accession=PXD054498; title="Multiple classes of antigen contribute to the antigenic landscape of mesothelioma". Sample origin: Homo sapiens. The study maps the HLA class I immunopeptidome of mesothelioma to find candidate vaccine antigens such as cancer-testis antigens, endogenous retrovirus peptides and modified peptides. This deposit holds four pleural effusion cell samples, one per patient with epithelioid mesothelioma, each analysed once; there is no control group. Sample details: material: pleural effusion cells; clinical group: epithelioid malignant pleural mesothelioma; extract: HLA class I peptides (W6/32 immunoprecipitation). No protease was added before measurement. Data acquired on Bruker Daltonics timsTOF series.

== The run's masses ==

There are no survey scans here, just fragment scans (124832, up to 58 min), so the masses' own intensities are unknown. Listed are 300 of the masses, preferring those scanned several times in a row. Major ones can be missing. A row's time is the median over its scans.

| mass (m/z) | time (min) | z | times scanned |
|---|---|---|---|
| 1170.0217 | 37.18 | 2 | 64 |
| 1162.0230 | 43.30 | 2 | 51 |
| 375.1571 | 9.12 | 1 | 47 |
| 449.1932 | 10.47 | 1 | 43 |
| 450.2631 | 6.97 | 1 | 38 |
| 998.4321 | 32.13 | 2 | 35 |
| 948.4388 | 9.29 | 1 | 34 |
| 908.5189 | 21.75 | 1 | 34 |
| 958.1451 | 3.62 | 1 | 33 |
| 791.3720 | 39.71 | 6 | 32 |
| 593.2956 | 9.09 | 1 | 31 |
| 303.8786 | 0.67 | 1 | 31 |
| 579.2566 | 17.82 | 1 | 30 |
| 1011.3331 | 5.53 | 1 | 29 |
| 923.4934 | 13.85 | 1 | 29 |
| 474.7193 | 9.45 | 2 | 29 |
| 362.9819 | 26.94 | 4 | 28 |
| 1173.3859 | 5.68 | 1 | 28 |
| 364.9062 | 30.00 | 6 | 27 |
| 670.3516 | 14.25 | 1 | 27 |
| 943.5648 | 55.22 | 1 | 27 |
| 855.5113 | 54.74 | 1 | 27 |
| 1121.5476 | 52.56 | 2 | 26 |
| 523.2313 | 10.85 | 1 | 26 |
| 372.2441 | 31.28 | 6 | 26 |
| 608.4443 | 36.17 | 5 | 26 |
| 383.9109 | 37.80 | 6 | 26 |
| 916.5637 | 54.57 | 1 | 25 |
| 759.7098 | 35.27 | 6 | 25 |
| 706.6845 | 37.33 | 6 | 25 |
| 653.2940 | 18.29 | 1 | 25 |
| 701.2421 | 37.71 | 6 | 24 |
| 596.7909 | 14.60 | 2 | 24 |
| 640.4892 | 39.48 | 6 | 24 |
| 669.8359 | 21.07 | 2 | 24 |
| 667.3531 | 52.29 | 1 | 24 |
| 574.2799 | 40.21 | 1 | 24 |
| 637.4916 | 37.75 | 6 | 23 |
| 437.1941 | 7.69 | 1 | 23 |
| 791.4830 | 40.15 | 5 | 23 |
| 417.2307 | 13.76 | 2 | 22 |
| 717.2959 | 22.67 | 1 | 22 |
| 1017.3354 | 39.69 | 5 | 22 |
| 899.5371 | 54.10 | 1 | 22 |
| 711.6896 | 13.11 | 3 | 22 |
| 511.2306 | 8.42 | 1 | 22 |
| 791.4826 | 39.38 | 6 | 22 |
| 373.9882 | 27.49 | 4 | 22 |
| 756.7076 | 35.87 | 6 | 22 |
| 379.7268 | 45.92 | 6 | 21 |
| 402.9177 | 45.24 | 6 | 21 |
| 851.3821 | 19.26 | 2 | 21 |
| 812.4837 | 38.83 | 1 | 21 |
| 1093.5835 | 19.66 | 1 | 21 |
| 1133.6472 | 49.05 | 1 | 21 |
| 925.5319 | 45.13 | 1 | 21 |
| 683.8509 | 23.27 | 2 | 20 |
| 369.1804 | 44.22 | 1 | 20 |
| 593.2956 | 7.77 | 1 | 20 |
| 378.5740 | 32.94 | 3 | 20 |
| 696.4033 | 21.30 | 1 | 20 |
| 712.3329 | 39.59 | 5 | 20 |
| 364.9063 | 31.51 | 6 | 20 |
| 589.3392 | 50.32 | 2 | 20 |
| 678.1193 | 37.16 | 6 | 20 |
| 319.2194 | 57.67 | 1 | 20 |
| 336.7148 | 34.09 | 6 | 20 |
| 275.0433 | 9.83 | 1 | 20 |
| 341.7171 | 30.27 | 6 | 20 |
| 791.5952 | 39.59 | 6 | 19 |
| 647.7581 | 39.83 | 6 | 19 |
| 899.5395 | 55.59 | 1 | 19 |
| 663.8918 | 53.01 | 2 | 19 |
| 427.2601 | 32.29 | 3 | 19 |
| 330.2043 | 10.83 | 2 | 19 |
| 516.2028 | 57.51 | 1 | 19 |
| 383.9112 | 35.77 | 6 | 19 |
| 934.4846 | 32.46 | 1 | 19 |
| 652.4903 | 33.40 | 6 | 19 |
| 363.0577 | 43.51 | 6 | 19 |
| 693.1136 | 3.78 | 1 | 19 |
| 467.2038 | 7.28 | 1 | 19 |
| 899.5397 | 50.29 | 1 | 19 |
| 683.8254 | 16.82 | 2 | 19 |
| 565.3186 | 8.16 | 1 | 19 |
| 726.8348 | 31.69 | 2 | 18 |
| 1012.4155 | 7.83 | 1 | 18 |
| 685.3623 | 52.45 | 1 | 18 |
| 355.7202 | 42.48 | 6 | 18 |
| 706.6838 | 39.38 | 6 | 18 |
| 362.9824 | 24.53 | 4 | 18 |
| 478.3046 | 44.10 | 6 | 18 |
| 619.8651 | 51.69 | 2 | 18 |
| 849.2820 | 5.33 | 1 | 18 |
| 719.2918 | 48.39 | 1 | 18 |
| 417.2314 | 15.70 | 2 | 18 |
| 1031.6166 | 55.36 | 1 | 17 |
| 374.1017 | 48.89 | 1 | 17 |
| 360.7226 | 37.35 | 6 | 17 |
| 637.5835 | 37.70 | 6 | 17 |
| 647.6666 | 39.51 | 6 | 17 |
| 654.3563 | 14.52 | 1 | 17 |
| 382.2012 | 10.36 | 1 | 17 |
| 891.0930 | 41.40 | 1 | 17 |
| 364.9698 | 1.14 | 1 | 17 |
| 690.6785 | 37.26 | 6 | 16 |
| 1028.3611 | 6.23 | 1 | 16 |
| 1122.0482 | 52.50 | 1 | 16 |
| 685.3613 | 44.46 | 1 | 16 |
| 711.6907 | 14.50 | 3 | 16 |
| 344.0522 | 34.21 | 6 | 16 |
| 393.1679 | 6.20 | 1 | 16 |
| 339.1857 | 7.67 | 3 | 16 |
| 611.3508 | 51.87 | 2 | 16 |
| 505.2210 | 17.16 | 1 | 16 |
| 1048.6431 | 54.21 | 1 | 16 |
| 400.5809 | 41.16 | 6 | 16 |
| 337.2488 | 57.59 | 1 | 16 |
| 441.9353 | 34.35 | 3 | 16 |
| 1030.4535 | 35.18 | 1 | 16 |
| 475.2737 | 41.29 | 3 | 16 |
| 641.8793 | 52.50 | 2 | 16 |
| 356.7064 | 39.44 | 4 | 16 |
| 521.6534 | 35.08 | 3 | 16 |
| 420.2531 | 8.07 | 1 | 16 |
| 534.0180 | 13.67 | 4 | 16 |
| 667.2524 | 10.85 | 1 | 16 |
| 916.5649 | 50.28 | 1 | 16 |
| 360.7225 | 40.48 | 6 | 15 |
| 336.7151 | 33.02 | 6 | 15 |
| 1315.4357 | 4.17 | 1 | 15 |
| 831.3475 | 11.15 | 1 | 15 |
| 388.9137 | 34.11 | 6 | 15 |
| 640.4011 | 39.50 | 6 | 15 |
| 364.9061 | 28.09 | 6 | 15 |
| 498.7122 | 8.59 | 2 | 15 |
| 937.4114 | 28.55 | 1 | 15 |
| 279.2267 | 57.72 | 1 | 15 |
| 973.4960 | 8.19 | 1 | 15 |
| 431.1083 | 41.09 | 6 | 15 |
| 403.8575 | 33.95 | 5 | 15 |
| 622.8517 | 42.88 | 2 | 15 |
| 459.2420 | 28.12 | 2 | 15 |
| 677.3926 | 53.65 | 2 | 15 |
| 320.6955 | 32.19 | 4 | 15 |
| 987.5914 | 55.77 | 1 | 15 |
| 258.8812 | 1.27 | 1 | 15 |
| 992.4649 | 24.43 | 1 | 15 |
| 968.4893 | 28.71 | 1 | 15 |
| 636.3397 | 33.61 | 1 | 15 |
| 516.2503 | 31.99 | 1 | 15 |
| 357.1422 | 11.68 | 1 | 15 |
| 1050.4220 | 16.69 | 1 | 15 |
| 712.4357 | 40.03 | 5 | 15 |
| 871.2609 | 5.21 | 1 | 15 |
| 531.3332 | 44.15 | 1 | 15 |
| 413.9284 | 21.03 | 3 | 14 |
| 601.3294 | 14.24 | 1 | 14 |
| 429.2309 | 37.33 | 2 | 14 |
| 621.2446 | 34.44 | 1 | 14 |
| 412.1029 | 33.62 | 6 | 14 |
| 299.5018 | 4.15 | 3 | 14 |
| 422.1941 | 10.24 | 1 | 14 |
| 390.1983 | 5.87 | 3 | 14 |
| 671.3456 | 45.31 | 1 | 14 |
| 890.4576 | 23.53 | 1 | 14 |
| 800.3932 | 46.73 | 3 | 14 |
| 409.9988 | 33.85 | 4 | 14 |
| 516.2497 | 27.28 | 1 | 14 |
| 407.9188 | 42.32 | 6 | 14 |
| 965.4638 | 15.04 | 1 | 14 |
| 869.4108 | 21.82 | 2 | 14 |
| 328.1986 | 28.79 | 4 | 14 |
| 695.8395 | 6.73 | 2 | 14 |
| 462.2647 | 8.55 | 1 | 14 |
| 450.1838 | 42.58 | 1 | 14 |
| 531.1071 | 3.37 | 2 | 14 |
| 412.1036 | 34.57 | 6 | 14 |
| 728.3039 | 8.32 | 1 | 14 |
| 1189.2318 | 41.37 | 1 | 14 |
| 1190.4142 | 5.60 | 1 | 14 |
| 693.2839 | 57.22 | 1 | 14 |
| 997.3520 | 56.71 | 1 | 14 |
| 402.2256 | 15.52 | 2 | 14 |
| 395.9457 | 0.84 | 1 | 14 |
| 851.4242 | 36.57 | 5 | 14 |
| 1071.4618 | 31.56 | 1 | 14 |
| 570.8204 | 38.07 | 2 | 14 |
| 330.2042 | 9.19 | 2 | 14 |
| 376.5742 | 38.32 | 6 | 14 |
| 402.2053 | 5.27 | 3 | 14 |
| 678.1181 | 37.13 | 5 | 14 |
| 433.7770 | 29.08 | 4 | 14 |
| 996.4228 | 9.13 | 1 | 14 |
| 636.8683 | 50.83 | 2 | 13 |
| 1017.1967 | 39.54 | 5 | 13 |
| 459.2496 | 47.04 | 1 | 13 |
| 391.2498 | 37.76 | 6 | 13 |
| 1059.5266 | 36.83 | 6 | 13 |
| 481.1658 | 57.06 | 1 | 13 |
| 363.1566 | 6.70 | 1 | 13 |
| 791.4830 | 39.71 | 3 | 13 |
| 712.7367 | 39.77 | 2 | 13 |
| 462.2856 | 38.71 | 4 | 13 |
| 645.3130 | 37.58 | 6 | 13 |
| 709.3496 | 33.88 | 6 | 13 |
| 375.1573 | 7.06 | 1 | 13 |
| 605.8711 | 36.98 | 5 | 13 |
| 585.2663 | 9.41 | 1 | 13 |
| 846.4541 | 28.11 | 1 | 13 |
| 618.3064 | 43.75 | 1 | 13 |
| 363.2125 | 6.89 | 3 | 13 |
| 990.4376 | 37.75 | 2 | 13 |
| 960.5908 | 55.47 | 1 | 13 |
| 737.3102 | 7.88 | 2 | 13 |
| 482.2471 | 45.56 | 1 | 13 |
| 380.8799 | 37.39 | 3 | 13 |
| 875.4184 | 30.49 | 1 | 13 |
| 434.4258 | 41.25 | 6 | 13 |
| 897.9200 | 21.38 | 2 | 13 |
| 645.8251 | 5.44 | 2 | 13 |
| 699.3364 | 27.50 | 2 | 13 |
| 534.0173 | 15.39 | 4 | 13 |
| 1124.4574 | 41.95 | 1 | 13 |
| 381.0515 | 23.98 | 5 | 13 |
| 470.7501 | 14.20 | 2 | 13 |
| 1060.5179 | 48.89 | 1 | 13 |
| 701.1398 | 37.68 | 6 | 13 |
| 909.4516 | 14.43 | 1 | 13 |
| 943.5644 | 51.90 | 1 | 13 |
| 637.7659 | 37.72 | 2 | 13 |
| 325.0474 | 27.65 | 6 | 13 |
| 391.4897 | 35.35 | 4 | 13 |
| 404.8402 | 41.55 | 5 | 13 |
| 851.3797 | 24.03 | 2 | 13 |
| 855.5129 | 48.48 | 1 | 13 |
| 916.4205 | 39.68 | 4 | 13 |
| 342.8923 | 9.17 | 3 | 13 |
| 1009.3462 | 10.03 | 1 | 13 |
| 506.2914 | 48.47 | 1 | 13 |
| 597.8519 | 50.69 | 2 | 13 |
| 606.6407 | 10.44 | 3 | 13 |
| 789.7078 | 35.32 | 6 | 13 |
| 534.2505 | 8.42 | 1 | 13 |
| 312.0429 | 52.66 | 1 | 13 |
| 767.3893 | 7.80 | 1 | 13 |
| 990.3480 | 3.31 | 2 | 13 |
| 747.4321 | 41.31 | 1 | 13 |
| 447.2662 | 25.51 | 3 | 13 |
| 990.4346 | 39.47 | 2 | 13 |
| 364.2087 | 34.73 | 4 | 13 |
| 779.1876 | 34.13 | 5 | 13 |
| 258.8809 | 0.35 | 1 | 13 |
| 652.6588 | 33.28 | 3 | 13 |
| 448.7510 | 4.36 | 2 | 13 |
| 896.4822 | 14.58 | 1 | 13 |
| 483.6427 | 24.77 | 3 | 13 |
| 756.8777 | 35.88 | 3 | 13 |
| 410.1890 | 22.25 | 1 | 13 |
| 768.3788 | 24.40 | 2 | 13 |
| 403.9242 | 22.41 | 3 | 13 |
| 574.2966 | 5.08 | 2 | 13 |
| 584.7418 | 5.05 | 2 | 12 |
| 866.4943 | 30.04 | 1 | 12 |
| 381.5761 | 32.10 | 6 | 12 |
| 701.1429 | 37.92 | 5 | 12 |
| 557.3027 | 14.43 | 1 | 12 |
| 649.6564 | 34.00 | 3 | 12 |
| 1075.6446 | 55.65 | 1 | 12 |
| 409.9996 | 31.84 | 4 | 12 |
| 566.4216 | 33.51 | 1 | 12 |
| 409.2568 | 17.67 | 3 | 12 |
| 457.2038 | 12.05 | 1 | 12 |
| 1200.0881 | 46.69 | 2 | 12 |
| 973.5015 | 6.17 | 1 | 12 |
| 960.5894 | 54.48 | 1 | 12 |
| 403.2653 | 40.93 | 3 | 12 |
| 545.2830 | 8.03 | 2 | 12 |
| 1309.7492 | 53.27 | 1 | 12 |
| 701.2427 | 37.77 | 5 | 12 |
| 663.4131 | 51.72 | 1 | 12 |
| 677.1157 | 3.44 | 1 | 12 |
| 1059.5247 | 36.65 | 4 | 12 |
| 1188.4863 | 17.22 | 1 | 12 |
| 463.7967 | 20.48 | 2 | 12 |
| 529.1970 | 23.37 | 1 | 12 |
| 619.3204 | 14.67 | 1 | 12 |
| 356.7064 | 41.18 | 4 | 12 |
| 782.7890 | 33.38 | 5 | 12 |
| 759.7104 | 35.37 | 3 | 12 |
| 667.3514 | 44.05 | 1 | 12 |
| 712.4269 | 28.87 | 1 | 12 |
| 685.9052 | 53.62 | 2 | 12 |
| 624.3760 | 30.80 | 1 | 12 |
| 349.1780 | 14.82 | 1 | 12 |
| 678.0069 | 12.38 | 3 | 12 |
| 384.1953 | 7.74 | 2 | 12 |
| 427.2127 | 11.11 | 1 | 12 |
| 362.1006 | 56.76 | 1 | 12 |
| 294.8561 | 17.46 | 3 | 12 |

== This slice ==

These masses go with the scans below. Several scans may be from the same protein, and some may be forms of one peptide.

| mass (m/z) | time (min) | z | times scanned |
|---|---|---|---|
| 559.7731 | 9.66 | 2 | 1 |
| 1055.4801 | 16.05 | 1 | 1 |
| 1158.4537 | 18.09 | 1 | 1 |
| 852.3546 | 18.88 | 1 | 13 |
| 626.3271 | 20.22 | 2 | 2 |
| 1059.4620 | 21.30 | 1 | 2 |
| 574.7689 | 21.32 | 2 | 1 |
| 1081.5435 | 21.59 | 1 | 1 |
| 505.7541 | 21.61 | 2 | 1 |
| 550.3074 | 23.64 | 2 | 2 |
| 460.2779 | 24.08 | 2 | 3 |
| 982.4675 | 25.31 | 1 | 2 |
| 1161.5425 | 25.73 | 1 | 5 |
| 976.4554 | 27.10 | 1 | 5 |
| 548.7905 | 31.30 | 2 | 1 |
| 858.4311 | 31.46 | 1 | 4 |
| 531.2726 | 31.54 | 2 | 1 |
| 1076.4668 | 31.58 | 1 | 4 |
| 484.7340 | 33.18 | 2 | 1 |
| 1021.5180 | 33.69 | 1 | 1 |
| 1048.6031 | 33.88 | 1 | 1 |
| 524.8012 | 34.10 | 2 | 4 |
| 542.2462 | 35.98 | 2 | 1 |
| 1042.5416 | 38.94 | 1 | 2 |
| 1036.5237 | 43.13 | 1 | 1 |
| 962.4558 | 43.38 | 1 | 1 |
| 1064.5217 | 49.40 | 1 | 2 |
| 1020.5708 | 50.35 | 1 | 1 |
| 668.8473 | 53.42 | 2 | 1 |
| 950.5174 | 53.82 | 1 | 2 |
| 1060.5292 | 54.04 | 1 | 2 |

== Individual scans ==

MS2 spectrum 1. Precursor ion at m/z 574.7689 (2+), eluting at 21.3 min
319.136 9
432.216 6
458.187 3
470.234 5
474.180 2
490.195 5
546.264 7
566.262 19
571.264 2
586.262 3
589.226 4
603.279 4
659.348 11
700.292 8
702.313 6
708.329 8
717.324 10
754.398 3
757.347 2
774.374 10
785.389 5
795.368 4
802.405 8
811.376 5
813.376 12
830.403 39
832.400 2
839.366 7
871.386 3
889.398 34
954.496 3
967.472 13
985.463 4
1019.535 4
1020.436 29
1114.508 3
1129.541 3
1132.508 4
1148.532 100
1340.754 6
Suggested sequence: KMDDLNLHY (high, 99%)
From: SPRY domain-containing protein 3 (SPRYD3, Q8NCJ5)
Fragment ions: y2 (319.136); y3 (432.216); y4 (546.264); y5 (659.348); y6 (774.374); y7 (889.398); y8 (1020.436); b4 (490.195); b5 (603.279); b6 (717.324); b7 (830.403); b8 (967.472); y6-NH3 (757.347); y7-H2O (871.386); b6-NH3 (700.292); b7-NH3 (813.376); a7 (802.405); precursor-NH3++ (566.262); precursor (1148.532); DDLN internal (458.187)

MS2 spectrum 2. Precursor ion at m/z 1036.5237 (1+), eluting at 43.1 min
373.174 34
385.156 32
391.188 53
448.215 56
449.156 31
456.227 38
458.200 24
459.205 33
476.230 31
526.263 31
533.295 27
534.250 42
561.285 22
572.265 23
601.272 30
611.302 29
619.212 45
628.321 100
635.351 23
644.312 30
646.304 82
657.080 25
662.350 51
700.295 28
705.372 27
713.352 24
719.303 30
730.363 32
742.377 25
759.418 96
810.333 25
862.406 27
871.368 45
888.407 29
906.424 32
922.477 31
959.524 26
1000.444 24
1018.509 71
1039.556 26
Suggested sequence: NYLGLTNEL (high, 99%)
From: Patatin-like phospholipase domain-containing protein 6 (PNPLA6, Q8IY17)
Fragment ions: y4 (476.230); y7 (759.418); y8 (922.477); b3 (391.188); b4 (448.215); b6 (662.350); y4-NH3 (459.205); y6-H2O (628.321); b8-NH3 (888.407); precursor-H2O (1018.509)

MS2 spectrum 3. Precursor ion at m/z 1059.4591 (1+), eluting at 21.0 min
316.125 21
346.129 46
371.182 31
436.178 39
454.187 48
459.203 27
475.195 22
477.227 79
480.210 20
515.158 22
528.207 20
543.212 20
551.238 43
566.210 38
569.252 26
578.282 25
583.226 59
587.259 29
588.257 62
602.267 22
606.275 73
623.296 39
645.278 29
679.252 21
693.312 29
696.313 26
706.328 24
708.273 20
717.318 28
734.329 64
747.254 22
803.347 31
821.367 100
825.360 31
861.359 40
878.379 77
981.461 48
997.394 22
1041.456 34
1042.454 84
Suggested sequence: FSELEQSGY (high, 99%)
From: T-cell surface glycoprotein CD3 epsilon chain (CD3E, P07766)
Fragment ions: y4 (454.187); y5 (583.226); y6 (696.313); y7 (825.360); b4 (477.227); b5 (606.275); b6 (734.329); b7 (821.367); b8 (878.379); y4-H2O (436.178); y5-NH3 (566.210); b4-H2O (459.203); b5-H2O (588.257); b6-NH3 (717.318); b7-H2O (803.347); b8-NH3 (861.359); a5 (578.282); a6 (706.328); precursor-H2O (1041.456); precursor-NH3 (1042.454)

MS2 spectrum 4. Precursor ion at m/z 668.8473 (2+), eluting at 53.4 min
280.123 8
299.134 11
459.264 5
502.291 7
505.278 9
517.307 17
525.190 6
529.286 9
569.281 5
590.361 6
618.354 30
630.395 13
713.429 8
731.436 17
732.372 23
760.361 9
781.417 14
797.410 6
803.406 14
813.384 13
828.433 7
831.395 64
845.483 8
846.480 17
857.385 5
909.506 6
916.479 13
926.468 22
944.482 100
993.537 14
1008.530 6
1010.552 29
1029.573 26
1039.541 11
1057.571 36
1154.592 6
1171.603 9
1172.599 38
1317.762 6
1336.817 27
Suggested sequence: YYTKGFALLNF (high, 99%)
From: Procollagen-lysine,2-oxoglutarate 5-dioxygenase 2 (PLOD2, O00469)
Fragment ions: y2 (280.123); y7 (781.417); y8 (909.506); y9 (1010.552); b6 (760.361); b7 (831.395); b8 (944.482); b9 (1057.571); b9++ (529.286); b10 (1171.603); y9-NH3 (993.537); b7-H2O (813.384); b8-H2O (926.468); b9-H2O (1039.541); b10-NH3 (1154.592); a2 (299.134); a6 (732.372); a7 (803.406); a8 (916.479); a9 (1029.573)

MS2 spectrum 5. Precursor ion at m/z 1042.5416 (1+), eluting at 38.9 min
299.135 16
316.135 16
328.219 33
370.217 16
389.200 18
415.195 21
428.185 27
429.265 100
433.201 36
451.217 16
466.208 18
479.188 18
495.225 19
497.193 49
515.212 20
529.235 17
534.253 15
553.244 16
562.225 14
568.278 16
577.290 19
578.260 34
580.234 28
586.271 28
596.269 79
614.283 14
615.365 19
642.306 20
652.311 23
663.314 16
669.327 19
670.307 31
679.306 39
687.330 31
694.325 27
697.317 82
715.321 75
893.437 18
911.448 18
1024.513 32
Suggested sequence: YYTSVTPVL (high, 99%)
From: Polypyrimidine tract-binding protein 1 (PTBP1, P26599)
Fragment ions: y3 (328.219); y4 (429.265); y6 (615.365); b3 (428.185); b4 (515.212); b5 (614.283); b6 (715.321); b8 (911.448); b4-H2O (497.193); b5-H2O (596.269); b6-H2O (697.317); b8-H2O (893.437); a2 (299.135); a6 (687.330); precursor-H2O (1024.513); TSVT internal (389.200); YTSV internal (451.217)

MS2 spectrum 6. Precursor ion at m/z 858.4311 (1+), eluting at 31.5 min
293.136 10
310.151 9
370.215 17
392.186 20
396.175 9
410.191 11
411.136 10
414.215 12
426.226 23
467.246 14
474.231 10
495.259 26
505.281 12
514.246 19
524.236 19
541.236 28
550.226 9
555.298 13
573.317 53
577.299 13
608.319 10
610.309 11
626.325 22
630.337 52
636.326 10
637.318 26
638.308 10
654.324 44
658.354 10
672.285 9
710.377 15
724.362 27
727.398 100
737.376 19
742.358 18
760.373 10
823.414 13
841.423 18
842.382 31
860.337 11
Suggested sequence: MPGPGTLSV (high, 99%)
From: Carbohydrate-responsive element-binding protein (MLXIPL, Q9NP71)
Fragment ions: y6 (573.317); y7 (630.337); y8 (727.398); b6 (541.236); b7 (654.324); a7 (626.325)

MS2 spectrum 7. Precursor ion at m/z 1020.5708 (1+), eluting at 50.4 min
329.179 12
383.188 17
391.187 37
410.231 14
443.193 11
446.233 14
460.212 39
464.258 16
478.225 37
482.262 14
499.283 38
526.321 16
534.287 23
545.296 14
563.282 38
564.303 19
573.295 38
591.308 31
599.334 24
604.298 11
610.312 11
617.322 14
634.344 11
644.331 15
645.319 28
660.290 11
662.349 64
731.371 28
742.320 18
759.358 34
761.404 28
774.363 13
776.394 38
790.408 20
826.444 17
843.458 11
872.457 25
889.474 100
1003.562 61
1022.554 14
Suggested sequence: VYQSLANLI (high, 99%)
From: Rap guanine nucleotide exchange factor 1 (RAPGEF1, Q13905)
Fragment ions: b3 (391.187); b4 (478.225); b5 (591.308); b6 (662.349); b7 (776.394); b8 (889.474); y5-NH3 (526.321); b4-H2O (460.212); b5-H2O (573.295); b6-H2O (644.331); b6-NH3 (645.319); b7-NH3 (759.358); b8-NH3 (872.457); a6 (634.344); QSL internal (329.179)

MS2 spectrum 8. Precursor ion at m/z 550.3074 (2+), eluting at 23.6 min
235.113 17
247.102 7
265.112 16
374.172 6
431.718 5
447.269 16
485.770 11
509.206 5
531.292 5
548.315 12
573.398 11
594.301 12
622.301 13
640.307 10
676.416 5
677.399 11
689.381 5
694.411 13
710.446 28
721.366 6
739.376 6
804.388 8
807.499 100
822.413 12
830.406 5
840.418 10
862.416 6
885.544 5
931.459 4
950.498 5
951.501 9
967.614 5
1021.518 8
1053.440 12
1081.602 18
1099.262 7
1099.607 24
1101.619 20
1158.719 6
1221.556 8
Suggested sequence: EYPHIVTKL (high, 99%)
From: Arylsulfatase B (ARSB, P15848)
Fragment ions: y5 (573.398); y6 (710.446); y7 (807.499); b5 (640.307); b6 (739.376); b7 (840.418); b4-H2O (509.206); b5-H2O (622.301); b6-H2O (721.366); b7-H2O (822.413); b8-H2O (950.498); b8-NH3 (951.501); a2 (265.112); precursor (1099.607); PH internal (235.113); PHIV internal (447.269); PHIVT internal (548.315); PHIVTK internal (676.416)

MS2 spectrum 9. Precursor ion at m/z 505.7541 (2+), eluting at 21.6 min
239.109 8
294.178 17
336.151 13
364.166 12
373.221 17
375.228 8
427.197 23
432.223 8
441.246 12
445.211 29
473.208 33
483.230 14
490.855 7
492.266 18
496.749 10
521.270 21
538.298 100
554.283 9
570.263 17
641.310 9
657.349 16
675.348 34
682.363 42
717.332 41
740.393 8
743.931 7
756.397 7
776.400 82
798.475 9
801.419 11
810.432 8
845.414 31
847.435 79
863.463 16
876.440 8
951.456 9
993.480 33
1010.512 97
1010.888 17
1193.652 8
Suggested sequence: YATHPFKF (high, 99%)
From: Nuclear receptor coactivator 7 (NCOA7, Q8NI08)
Fragment ions: y2 (294.178); y3 (441.246); y4 (538.298); y5 (675.348); y6 (776.400); y7 (847.435); b3 (336.151); b4 (473.208); b5 (570.263); b6 (717.332); b7 (845.414); y4-NH3 (521.270); a4 (445.211); precursor-H2O++ (496.749); TH internal (239.109); PFK internal (373.221); THPF internal (483.230)

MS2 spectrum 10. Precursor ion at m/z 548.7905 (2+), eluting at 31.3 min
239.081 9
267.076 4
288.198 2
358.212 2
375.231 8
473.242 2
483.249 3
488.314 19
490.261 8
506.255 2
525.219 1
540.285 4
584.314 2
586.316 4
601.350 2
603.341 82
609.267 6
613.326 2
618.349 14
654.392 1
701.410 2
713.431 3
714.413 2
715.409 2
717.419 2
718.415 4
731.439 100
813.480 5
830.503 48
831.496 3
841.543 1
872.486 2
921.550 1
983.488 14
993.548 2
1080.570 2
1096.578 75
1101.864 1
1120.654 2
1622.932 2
Suggested sequence: CYVKDLSRL (high, 99%)
From: Carboxy-terminal domain RNA polymerase II polypeptide A small phosphatase 2 (CTDSP2, O14595)
Fragment ions: y2 (288.198); y3 (375.231); y4 (488.314); y5 (603.341); y6 (731.439); y7 (830.503); y8 (993.548); b2 (267.076); b5 (609.267); b8++ (483.249); y3-NH3 (358.212); y5-NH3 (586.316); y6-H2O (713.431); y6-NH3 (714.413); y7-NH3 (813.480); a2 (239.081); precursor-NH3++ (540.285); precursor (1096.578); YVKD internal (506.255); y7 M+1 (831.496)

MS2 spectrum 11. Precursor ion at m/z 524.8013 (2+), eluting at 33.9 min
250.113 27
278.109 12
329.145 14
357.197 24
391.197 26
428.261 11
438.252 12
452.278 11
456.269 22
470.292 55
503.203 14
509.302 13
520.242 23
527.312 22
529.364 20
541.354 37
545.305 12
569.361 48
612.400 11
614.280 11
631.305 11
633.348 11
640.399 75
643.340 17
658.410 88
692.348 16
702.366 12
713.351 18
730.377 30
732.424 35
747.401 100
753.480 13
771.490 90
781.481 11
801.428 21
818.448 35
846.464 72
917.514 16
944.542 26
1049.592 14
Suggested sequence: NYIEKVVAI (high, 99%)
From: Abl interactor 1 (ABI1, Q8IZP0)
Fragment ions: y5 (529.364); y6 (658.410); y7 (771.490); b2 (278.109); b3 (391.197); b4 (520.242); b6 (747.401); b7 (846.464); b8 (917.514); y6-H2O (640.399); y7-H2O (753.480); b4-NH3 (503.203); b5-NH3 (631.305); b6-NH3 (730.377); a2 (250.113); IEKV internal (470.292)

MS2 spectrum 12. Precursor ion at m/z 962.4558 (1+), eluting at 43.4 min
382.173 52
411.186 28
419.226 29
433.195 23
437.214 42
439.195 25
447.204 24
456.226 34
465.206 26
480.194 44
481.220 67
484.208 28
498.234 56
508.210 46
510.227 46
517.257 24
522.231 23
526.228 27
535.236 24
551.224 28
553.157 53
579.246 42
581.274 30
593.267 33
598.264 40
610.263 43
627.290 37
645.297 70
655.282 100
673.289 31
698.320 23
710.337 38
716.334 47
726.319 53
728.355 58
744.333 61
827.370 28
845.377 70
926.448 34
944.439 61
Suggested sequence: AYFGSFATV (high, 99%)
From: Endosomal/lysosomal proton channel TMEM175 (TMEM175, Q9BSA9)
Fragment ions: y7 (728.355); b3 (382.173); b4 (439.195); b5 (526.228); b6 (673.289); b7 (744.333); b8 (845.377); y4-H2O (419.226); y7-H2O (710.337); b5-H2O (508.210); b6-H2O (655.282); b7-H2O (726.319); b8-H2O (827.370); a5 (498.234); a6 (645.297); a7 (716.334); precursor-H2O (944.439)

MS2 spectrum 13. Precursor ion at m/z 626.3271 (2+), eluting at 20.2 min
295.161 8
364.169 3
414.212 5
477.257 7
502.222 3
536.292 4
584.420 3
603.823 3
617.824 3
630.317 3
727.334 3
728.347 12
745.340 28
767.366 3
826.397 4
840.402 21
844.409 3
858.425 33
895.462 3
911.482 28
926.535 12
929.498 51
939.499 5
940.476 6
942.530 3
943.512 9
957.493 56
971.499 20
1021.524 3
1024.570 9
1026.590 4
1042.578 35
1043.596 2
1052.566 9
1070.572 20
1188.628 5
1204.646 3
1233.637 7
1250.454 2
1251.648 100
Suggested sequence: ETDRKDLVLY (high, 99%)
From: Rap guanine nucleotide exchange factor 1 (RAPGEF1, Q13905)
Fragment ions: y2 (295.161); b4 (502.222); b5 (630.317); b6 (745.340); b7 (858.425); b8 (957.493); b9 (1070.572); b6-H2O (727.334); b6-H2O++ (364.169); b8-NH3 (940.476); b9-H2O (1052.566); a8 (929.498); a9 (1042.578); precursor (1251.648); a9 M+1 (1043.596)

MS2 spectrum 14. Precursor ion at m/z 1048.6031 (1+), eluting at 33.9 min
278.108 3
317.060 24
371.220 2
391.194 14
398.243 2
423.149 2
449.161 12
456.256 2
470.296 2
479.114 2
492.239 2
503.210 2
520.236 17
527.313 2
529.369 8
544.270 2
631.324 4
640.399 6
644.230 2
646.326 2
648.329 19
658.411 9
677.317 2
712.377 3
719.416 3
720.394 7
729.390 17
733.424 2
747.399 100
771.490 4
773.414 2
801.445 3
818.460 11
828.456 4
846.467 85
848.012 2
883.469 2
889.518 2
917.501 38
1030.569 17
The same neutral mass as scan 11, in a different charge state and at about the same time. The peaks in common include that scan's b3, b4, b6, b7, b8, y5, y6 and y7.
Suggested sequence: NYIEKVVAI (high, 99%)
From: Abl interactor 1 (ABI1, Q8IZP0)
Fragment ions: y5 (529.369); y6 (658.411); y7 (771.490); b2 (278.108); b3 (391.194); b4 (520.236); b5 (648.329); b6 (747.399); b7 (846.467); b8 (917.501); y6-H2O (640.399); b4-NH3 (503.210); b6-H2O (729.390); b7-H2O (828.456); a4 (492.239); a7 (818.460); a8 (889.518); IEK internal (371.220); IEKV internal (470.296)

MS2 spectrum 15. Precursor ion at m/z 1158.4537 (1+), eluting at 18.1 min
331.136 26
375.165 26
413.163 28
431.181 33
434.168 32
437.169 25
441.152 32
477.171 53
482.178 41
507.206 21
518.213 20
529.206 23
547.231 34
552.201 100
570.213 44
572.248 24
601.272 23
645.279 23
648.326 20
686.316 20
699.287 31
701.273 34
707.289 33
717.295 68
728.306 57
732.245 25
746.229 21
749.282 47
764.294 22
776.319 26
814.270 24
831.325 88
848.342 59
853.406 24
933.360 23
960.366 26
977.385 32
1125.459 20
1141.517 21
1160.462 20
Suggested sequence: ESDVSAQMEY (high, 99%)
From: Fibrinogen beta chain (FGB, P02675)
Fragment ions: y4 (570.213); y6 (728.306); b4 (431.181); b5 (518.213); b7 (717.295); b8 (848.342); b9 (977.385); b7-H2O (699.287); b8-NH3 (831.325); b9-NH3 (960.366)

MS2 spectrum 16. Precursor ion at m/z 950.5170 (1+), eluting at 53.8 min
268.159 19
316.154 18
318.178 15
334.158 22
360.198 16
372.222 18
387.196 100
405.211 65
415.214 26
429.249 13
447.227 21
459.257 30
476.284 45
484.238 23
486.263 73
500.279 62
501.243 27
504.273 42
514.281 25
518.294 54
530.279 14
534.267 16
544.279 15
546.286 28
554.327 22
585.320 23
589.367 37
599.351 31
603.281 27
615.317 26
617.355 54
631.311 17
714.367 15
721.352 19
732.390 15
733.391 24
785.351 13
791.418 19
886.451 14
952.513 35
Suggested sequence: FAVSVLDSL (medium, 80%); else ASVFVLDTV (very low, 15%)
The evidence is split between these peptides.
From: Calcium-activated potassium channel subunit alpha-1 (KCNMA1, Q12791), if the peptide is right
Fragment ions, assuming the first: y3 (334.158); y4 (447.227); b3 (318.178); b4 (405.211); b5 (504.273); b6 (617.355); b7 (732.390); y6-H2O (615.317); b4-H2O (387.196); b5-H2O (486.263); b6-H2O (599.351); b7-H2O (714.367); a5 (476.284); a6 (589.367); SVLD internal (415.214)

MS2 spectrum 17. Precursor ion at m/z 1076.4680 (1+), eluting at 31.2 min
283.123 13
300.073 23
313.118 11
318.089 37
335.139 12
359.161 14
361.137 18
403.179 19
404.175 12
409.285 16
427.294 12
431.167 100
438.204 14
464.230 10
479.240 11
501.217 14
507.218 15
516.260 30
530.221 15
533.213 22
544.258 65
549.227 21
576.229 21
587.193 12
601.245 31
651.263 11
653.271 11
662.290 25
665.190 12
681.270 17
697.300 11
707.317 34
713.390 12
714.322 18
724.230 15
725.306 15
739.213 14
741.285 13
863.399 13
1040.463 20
Suggested sequence: DSDLIYSTY (high, 99%)
From: Bromodomain-containing protein 7 (BRD7, Q9NPI1)
Fragment ions: y2 (283.123); y4 (533.213); b3 (318.089); b4 (431.167); b5 (544.258); b6 (707.317); a4 (403.179); a5 (516.260)

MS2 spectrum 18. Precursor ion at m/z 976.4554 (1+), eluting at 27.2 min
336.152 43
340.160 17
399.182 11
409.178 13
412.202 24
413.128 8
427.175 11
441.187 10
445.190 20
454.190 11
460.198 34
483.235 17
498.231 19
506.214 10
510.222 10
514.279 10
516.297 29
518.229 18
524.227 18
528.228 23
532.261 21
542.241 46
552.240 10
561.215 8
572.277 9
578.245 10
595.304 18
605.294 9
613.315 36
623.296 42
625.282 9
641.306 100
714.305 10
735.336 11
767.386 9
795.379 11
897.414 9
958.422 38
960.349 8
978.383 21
Suggested sequence: ELDSPVPGY (high, 99%)
From: 1-phosphatidylinositol 3-phosphate 5-kinase (PIKFYVE, Q9Y2I7)
Fragment ions: y3 (336.152); b4 (445.190); b5 (542.241); b6 (641.306); b8 (795.379); b4-H2O (427.175); b5-H2O (524.227); b6-H2O (623.296); a6 (613.315); a8 (767.386); DSPV internal (399.182)

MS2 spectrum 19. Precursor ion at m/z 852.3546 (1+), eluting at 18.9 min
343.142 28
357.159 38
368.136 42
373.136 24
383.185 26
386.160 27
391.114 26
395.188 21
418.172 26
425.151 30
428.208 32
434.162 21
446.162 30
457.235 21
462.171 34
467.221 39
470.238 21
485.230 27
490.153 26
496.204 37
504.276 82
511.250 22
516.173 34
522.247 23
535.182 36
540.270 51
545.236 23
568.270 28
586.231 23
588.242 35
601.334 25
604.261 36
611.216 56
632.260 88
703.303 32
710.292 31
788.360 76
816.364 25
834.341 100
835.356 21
Suggested sequence: AAVDAGM[Oxidation]AM (fairly high, 95%)
From: Polypyrimidine tract-binding protein 1 (PTBP1, P26599)
Fragment ions: y3 (368.136); y4 (425.151); y5 (496.204); y6 (611.216); y7 (710.292); b5 (428.208); b6 (485.230); b7 (632.260); b8 (703.303); b6-H2O (467.221); b7-CH4SO (568.270); a6 (457.235); precursor-CH4SO (788.360); precursor-H2O (834.341); precursor-NH3 (835.356)

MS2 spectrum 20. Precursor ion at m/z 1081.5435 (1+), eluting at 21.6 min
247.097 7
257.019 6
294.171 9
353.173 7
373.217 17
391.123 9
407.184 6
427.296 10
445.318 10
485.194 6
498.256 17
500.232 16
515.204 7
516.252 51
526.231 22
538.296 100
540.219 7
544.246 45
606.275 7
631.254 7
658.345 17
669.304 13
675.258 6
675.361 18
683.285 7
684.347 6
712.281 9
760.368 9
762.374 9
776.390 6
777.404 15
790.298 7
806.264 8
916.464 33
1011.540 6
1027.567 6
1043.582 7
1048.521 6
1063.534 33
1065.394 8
Against scan 9, this peptide measures about 71.04 Da heavier. Shared peaks include scan 9's y2, y4, y5 and y6. Shifted by that mass: that scan's b3 to 407.184 (b4 here), b4 to 544.246 (b5 here), b7 to 916.464 (b8 here).
Suggested sequence: AYATHPFKF (high, 99%)
From: Nuclear receptor coactivator 7 (NCOA7, Q8NI08)
Fragment ions: y2 (294.171); y4 (538.296); y5 (675.361); y6 (776.390); b4 (407.184); b5 (544.246); b8 (916.464); y5-NH3 (658.345); b5-H2O (526.231); a5 (516.252); precursor-H2O (1063.534); PFK internal (373.217)

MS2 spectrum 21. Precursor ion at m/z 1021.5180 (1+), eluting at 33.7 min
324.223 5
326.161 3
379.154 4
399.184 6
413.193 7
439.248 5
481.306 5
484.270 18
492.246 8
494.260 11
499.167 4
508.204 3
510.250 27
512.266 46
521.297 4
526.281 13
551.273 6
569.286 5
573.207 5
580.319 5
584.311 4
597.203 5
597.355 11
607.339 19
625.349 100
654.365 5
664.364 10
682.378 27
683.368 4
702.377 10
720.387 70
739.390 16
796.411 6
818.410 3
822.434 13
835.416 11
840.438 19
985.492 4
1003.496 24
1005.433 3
Suggested sequence: VSDPLIGGTY (high, 99%)
From: Acetyl-coenzyme A transporter 1 (SLC33A1, O00400)
Fragment ions: y5 (510.250); y7 (720.387); y8 (835.416); b4 (399.184); b5 (512.266); b6 (625.349); b7 (682.378); b8 (739.390); b9 (840.438); y4-H2O (379.154); y5-H2O (492.246); y7-H2O (702.377); b5-H2O (494.260); b6-H2O (607.339); b7-H2O (664.364); b9-H2O (822.434); a5 (484.270); a6 (597.355); precursor-H2O (1003.496); PLI internal (324.223); SDPL internal (413.193); DPLI internal (439.248)

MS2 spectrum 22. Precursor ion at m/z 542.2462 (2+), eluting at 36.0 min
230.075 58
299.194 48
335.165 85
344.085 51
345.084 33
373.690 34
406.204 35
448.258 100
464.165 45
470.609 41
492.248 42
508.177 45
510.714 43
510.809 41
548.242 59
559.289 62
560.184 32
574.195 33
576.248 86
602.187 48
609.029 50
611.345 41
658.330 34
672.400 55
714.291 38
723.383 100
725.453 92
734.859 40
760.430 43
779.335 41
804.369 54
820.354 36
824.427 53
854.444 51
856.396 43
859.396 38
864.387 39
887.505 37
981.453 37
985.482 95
Suggested sequence: DNMFQIGKM (high, 99%)
From: Activated RNA polymerase II transcriptional coactivator p15 (SUB1, P53999)
Fragment ions: y3 (335.165); y4 (448.258); y6 (723.383); y7 (854.444); b2 (230.075); b4 (508.177); y5-NH3 (559.289); b3-NH3 (344.085)

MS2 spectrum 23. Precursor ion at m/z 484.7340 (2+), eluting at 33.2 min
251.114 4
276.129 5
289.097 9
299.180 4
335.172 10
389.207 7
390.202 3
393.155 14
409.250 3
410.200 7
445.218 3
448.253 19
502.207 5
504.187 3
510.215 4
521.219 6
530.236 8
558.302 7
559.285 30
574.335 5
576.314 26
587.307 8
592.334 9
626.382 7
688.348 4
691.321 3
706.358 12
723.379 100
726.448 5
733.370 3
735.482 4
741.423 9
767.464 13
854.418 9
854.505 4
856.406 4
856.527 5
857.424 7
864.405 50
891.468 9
Relative to scan 22, the neutral mass is about 115.02 Da lighter. Recurring here: that scan's y3, y4 and y6. Shifted by that mass: scan 22's b4 to 393.155 (b3 here).
Suggested sequence: NMFQIGKM (high, 99%)
From: Activated RNA polymerase II transcriptional coactivator p15 (SUB1, P53999)
Fragment ions: y3 (335.172); y4 (448.253); y5 (576.314); y6 (723.379); y7 (854.418); b3 (393.155); b4 (521.219); b6 (691.321); b7++ (410.200); y5-NH3 (559.285); y6-NH3 (706.358); b4-NH3 (504.187); FQ internal (276.129)

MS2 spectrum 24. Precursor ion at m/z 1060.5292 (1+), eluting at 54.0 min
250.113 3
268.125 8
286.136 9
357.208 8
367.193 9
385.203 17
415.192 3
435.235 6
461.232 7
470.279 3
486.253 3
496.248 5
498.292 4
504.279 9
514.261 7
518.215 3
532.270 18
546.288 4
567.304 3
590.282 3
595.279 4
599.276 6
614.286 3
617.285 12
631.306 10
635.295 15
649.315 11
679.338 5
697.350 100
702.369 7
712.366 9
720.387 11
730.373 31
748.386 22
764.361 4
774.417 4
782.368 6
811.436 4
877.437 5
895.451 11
Suggested sequence: SYIPSTVFF (high, 99%)
From: Thioredoxin-like protein 4B (TXNL4B, Q9NX01)
Fragment ions: y6 (697.350); b4 (461.232); b6 (649.315); b7 (748.386); b8 (895.451); y6-H2O (679.338); b6-H2O (631.306); b7-H2O (730.373); b8-H2O (877.437); a7 (720.387); PST-H2O internal (268.125); PST internal (286.136); PSTV internal (385.203); PSTVF internal (532.270)

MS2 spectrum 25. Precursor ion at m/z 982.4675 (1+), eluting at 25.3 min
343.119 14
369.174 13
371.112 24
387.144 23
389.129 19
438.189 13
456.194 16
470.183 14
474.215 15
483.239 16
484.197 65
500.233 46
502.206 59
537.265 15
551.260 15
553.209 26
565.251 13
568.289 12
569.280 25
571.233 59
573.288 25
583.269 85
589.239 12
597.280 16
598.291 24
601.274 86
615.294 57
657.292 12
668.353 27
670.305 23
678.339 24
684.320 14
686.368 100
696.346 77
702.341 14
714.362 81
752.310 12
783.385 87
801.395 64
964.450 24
Suggested sequence: LVDGDTLSY (high, 99%)
From: SPRY domain-containing protein 3 (SPRYD3, Q8NCJ5)
Fragment ions: y4 (483.239); b5 (500.233); b6 (601.274); b7 (714.362); b8 (801.395); y7-H2O (752.310); b6-H2O (583.269); b7-H2O (696.346); b8-H2O (783.385); a6 (573.288); a7 (686.368); precursor-H2O (964.450); VDGD internal (387.144); DGDT internal (389.129)

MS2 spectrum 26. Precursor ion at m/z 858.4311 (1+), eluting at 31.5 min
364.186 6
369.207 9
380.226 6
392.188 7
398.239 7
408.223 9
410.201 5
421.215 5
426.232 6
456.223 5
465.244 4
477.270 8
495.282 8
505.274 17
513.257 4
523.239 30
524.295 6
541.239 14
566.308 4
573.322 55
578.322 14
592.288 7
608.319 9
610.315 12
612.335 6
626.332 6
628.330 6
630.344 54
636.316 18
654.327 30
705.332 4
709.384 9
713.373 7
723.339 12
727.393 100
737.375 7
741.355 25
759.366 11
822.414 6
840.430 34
The same precursor as scan 6 and at about the same time. The peaks in common include that scan's b6, b7, y6, y7 and y8.
Suggested sequence: MPGPGTLSV (high, 99%)
From: Carbohydrate-responsive element-binding protein (MLXIPL, Q9NP71)
Fragment ions: y6 (573.322); y7 (630.344); y8 (727.393); b6 (541.239); b7 (654.327); b8 (741.355); y7-H2O (612.335); y8-H2O (709.384); b6-H2O (523.239); b7-H2O (636.316); b8-H2O (723.339); a7 (626.332); precursor-H2O (840.430); PGTL internal (369.207); PGPGT internal (410.201)

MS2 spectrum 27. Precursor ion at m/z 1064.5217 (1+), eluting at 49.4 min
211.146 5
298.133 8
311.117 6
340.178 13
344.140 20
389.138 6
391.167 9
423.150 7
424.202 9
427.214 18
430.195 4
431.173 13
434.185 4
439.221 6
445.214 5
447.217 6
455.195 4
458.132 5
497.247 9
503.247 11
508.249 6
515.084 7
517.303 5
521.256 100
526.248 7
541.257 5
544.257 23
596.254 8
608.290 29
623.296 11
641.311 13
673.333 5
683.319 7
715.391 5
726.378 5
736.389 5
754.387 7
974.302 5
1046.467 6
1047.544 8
Suggested sequence: DLDLSPLEY (fairly high, 90%)
From: ATP-binding cassette sub-family F member 2 (ABCF2, Q9UG63)
Fragment ions: y2 (311.117); y3 (424.202); y4 (521.256); y5 (608.290); b3 (344.140); b5 (544.257); b6 (641.311); b7 (754.387); y4-H2O (503.247); b4-H2O (439.221); b5-H2O (526.248); b6-H2O (623.296); b7-H2O (736.389); PL internal (211.146); PLE internal (340.178); SPLE internal (427.214)

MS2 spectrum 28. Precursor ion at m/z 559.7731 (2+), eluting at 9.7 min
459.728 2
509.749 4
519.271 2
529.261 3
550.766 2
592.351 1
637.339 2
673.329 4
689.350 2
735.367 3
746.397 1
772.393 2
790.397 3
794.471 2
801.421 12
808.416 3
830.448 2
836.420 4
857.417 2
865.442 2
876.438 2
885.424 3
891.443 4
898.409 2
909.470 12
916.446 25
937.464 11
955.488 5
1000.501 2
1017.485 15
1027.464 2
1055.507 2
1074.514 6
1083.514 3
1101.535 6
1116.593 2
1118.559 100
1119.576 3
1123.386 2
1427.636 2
Suggested sequence: TTDKRTSFY (high, 99%)
From: Ras association domain-containing protein 5 (RASSF5, Q8WWW0)
Fragment ions: y5 (673.329); y6 (801.421); y7 (916.446); y8 (1017.485); b7 (790.397); b8 (937.464); b7-H2O (772.393); a8 (909.470); precursor-H2O++ (550.766)

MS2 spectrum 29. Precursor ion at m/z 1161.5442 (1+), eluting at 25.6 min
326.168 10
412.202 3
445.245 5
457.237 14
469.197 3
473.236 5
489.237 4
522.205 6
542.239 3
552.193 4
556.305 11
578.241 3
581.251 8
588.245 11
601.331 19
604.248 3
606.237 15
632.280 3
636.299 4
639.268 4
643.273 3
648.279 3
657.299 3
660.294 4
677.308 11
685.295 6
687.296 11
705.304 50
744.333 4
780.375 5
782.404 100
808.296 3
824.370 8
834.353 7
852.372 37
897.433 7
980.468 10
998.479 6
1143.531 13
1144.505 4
Suggested sequence: YTDPEVFKY (high, 99%)
From: Prostacyclin synthase (PTGIS, Q16647)
Fragment ions: y3 (457.237); y4 (556.305); y6 (782.404); y7 (897.433); y8 (998.479); b5 (606.237); b6 (705.304); b7 (852.372); b8 (980.468); b6-H2O (687.296); a5 (578.241); a6 (677.308); a7 (824.370); precursor-H2O (1143.531); precursor-NH3 (1144.505); PEV internal (326.168); PEVF internal (473.236); PEVFK internal (601.331)

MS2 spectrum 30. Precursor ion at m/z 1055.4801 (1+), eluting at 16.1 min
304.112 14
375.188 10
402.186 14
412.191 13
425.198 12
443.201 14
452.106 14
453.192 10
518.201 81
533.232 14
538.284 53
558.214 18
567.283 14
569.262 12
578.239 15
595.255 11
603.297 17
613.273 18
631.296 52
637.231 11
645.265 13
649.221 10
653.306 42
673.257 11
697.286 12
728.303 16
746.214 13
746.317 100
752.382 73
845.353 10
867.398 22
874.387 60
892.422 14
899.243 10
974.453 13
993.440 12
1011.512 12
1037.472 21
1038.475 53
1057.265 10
Suggested sequence: TSDVDLDKY (high, 99%)
From: SPRY domain-containing SOCS box protein 3 (SPSB3, Q6PJ21)
Fragment ions: y3 (425.198); y4 (538.284); y5 (653.306); y6 (752.382); y7 (867.398); b3 (304.112); b5 (518.201); b6 (631.296); b7 (746.317); b8 (874.387); b6-H2O (613.273); b7-H2O (728.303); a6 (603.297); precursor-H2O (1037.472); precursor-NH3 (1038.475)

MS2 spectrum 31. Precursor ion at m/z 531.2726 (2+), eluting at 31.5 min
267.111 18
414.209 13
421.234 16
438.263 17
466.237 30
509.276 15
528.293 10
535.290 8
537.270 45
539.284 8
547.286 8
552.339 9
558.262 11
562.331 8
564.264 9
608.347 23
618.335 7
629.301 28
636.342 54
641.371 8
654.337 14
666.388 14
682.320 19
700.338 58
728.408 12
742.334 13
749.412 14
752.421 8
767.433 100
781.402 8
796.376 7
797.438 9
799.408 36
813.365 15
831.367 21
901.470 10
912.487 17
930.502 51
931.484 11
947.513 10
Suggested sequence: MYTNLHAVL (high, 99%)
From: Prostacyclin synthase (PTGIS, Q16647)
Fragment ions: y5 (552.339); y6 (666.388); y7 (767.433); y8 (930.502); b7 (831.367); y7-H2O (749.412); y8-H2O (912.487); b6-H2O (742.334); b7-H2O (813.365); a2 (267.111); TNLH internal (466.237)

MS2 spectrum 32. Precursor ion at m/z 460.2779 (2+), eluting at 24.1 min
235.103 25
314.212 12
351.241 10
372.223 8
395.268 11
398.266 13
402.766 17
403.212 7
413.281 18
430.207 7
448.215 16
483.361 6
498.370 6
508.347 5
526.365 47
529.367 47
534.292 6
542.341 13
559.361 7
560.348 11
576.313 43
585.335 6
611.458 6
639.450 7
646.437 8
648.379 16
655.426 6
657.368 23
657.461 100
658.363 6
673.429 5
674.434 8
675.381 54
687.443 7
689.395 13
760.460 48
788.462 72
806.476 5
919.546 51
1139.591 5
Suggested sequence: DFKGKVLI (high, 99%)
From: Activated RNA polymerase II transcriptional coactivator p15 (SUB1, P53999)
Fragment ions: y5 (529.367); y6 (657.461); y7++ (402.766); b4 (448.215); b5 (576.313); b6 (675.381); b7 (788.462); b4-H2O (430.207); b6-H2O (657.368); a2 (235.103); a7 (760.460); precursor (919.546); KGK internal (314.212); KGKV internal (413.281); b6-H2O M+1 (658.363)

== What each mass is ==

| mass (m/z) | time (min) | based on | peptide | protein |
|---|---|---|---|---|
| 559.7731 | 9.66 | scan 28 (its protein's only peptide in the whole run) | TTDKRTSFY | RASSF5 (rests on one peptide) |
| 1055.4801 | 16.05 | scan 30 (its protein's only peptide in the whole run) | TSDVDLDKY | SPSB3 (rests on one peptide) |
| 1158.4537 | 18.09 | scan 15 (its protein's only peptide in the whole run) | ESDVSAQMEY | FGB (rests on one peptide) |
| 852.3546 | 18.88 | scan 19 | AAVDAGM[Oxidation]AM | PTBP1 |
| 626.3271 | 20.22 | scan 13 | ETDRKDLVLY | RAPGEF1 |
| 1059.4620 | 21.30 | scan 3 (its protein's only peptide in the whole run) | FSELEQSGY | CD3E (rests on one peptide) |
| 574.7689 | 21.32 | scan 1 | KMDDLNLHY | SPRYD3 |
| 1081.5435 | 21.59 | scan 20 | AYATHPFKF | NCOA7 |
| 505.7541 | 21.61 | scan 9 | YATHPFKF | NCOA7 |
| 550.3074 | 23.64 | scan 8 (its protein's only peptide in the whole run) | EYPHIVTKL | ARSB (rests on one peptide) |
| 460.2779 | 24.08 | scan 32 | DFKGKVLI | SUB1 |
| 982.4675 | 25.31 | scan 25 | LVDGDTLSY | SPRYD3 |
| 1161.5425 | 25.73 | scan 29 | YTDPEVFKY | PTGIS |
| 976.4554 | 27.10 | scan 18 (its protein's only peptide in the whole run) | ELDSPVPGY | PIKFYVE (rests on one peptide) |
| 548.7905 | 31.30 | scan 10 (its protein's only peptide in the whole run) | CYVKDLSRL | CTDSP2 (rests on one peptide) |
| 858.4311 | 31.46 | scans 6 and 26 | MPGPGTLSV | MLXIPL |
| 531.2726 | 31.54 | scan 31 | MYTNLHAVL | PTGIS |
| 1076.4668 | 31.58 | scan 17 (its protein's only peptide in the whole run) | DSDLIYSTY | BRD7 (rests on one peptide) |
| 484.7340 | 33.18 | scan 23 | NMFQIGKM | SUB1 |
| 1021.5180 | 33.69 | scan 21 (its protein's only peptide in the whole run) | VSDPLIGGTY | SLC33A1 (rests on one peptide) |
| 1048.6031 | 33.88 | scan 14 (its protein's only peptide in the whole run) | NYIEKVVAI | ABI1 (rests on one peptide) |
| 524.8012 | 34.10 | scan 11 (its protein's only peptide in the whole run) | NYIEKVVAI | ABI1 (rests on one peptide) |
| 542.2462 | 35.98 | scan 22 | DNMFQIGKM | SUB1 |
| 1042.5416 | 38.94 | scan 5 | YYTSVTPVL | PTBP1 |
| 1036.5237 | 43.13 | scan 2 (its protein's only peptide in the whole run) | NYLGLTNEL | PNPLA6 (rests on one peptide) |
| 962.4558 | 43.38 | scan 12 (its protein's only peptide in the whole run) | AYFGSFATV | TMEM175 (rests on one peptide) |
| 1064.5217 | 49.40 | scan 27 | DLDLSPLEY | ABCF2 |
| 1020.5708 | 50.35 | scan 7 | VYQSLANLI | RAPGEF1 |
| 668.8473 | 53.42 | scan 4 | YYTKGFALLNF | PLOD2 |
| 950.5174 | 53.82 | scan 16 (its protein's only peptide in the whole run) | FAVSVLDSL (uncertain) | KCNMA1, if the peptide is right (rests on one peptide) |
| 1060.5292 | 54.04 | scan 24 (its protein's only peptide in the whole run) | SYIPSTVFF | TXNL4B (rests on one peptide) |

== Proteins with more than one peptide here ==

- Scans 1 and 25: 2 peptides of SPRY domain-containing protein 3 (SPRYD3, Q8NCJ5). These scans cover residues 14-22 and 50-58 of its 442 residues.
- Scans 5 and 19: 2 peptides of Polypyrimidine tract-binding protein 1 (PTBP1, P26599). These scans cover residues 113-121 and 169-177 of its 557 residues.
- Scans 7 and 13: 2 peptides of Rap guanine nucleotide exchange factor 1 (RAPGEF1, Q13905). These scans cover residues 158-166 and 706-715 of its 1077 residues.
- Scans 9 and 20: 2 peptides of Nuclear receptor coactivator 7 (NCOA7, Q8NI08). These scans cover residues 845-853 of its 942 residues.
- Scans 22, 23 and 32: 3 peptides of Activated RNA polymerase II transcriptional coactivator p15 (SUB1, P53999). These scans cover residues 61-69 and 76-83 of its 127 residues.
- Scans 29 and 31: 2 peptides of Prostacyclin synthase (PTGIS, Q16647). These scans cover residues 140-148 and 398-406 of its 500 residues.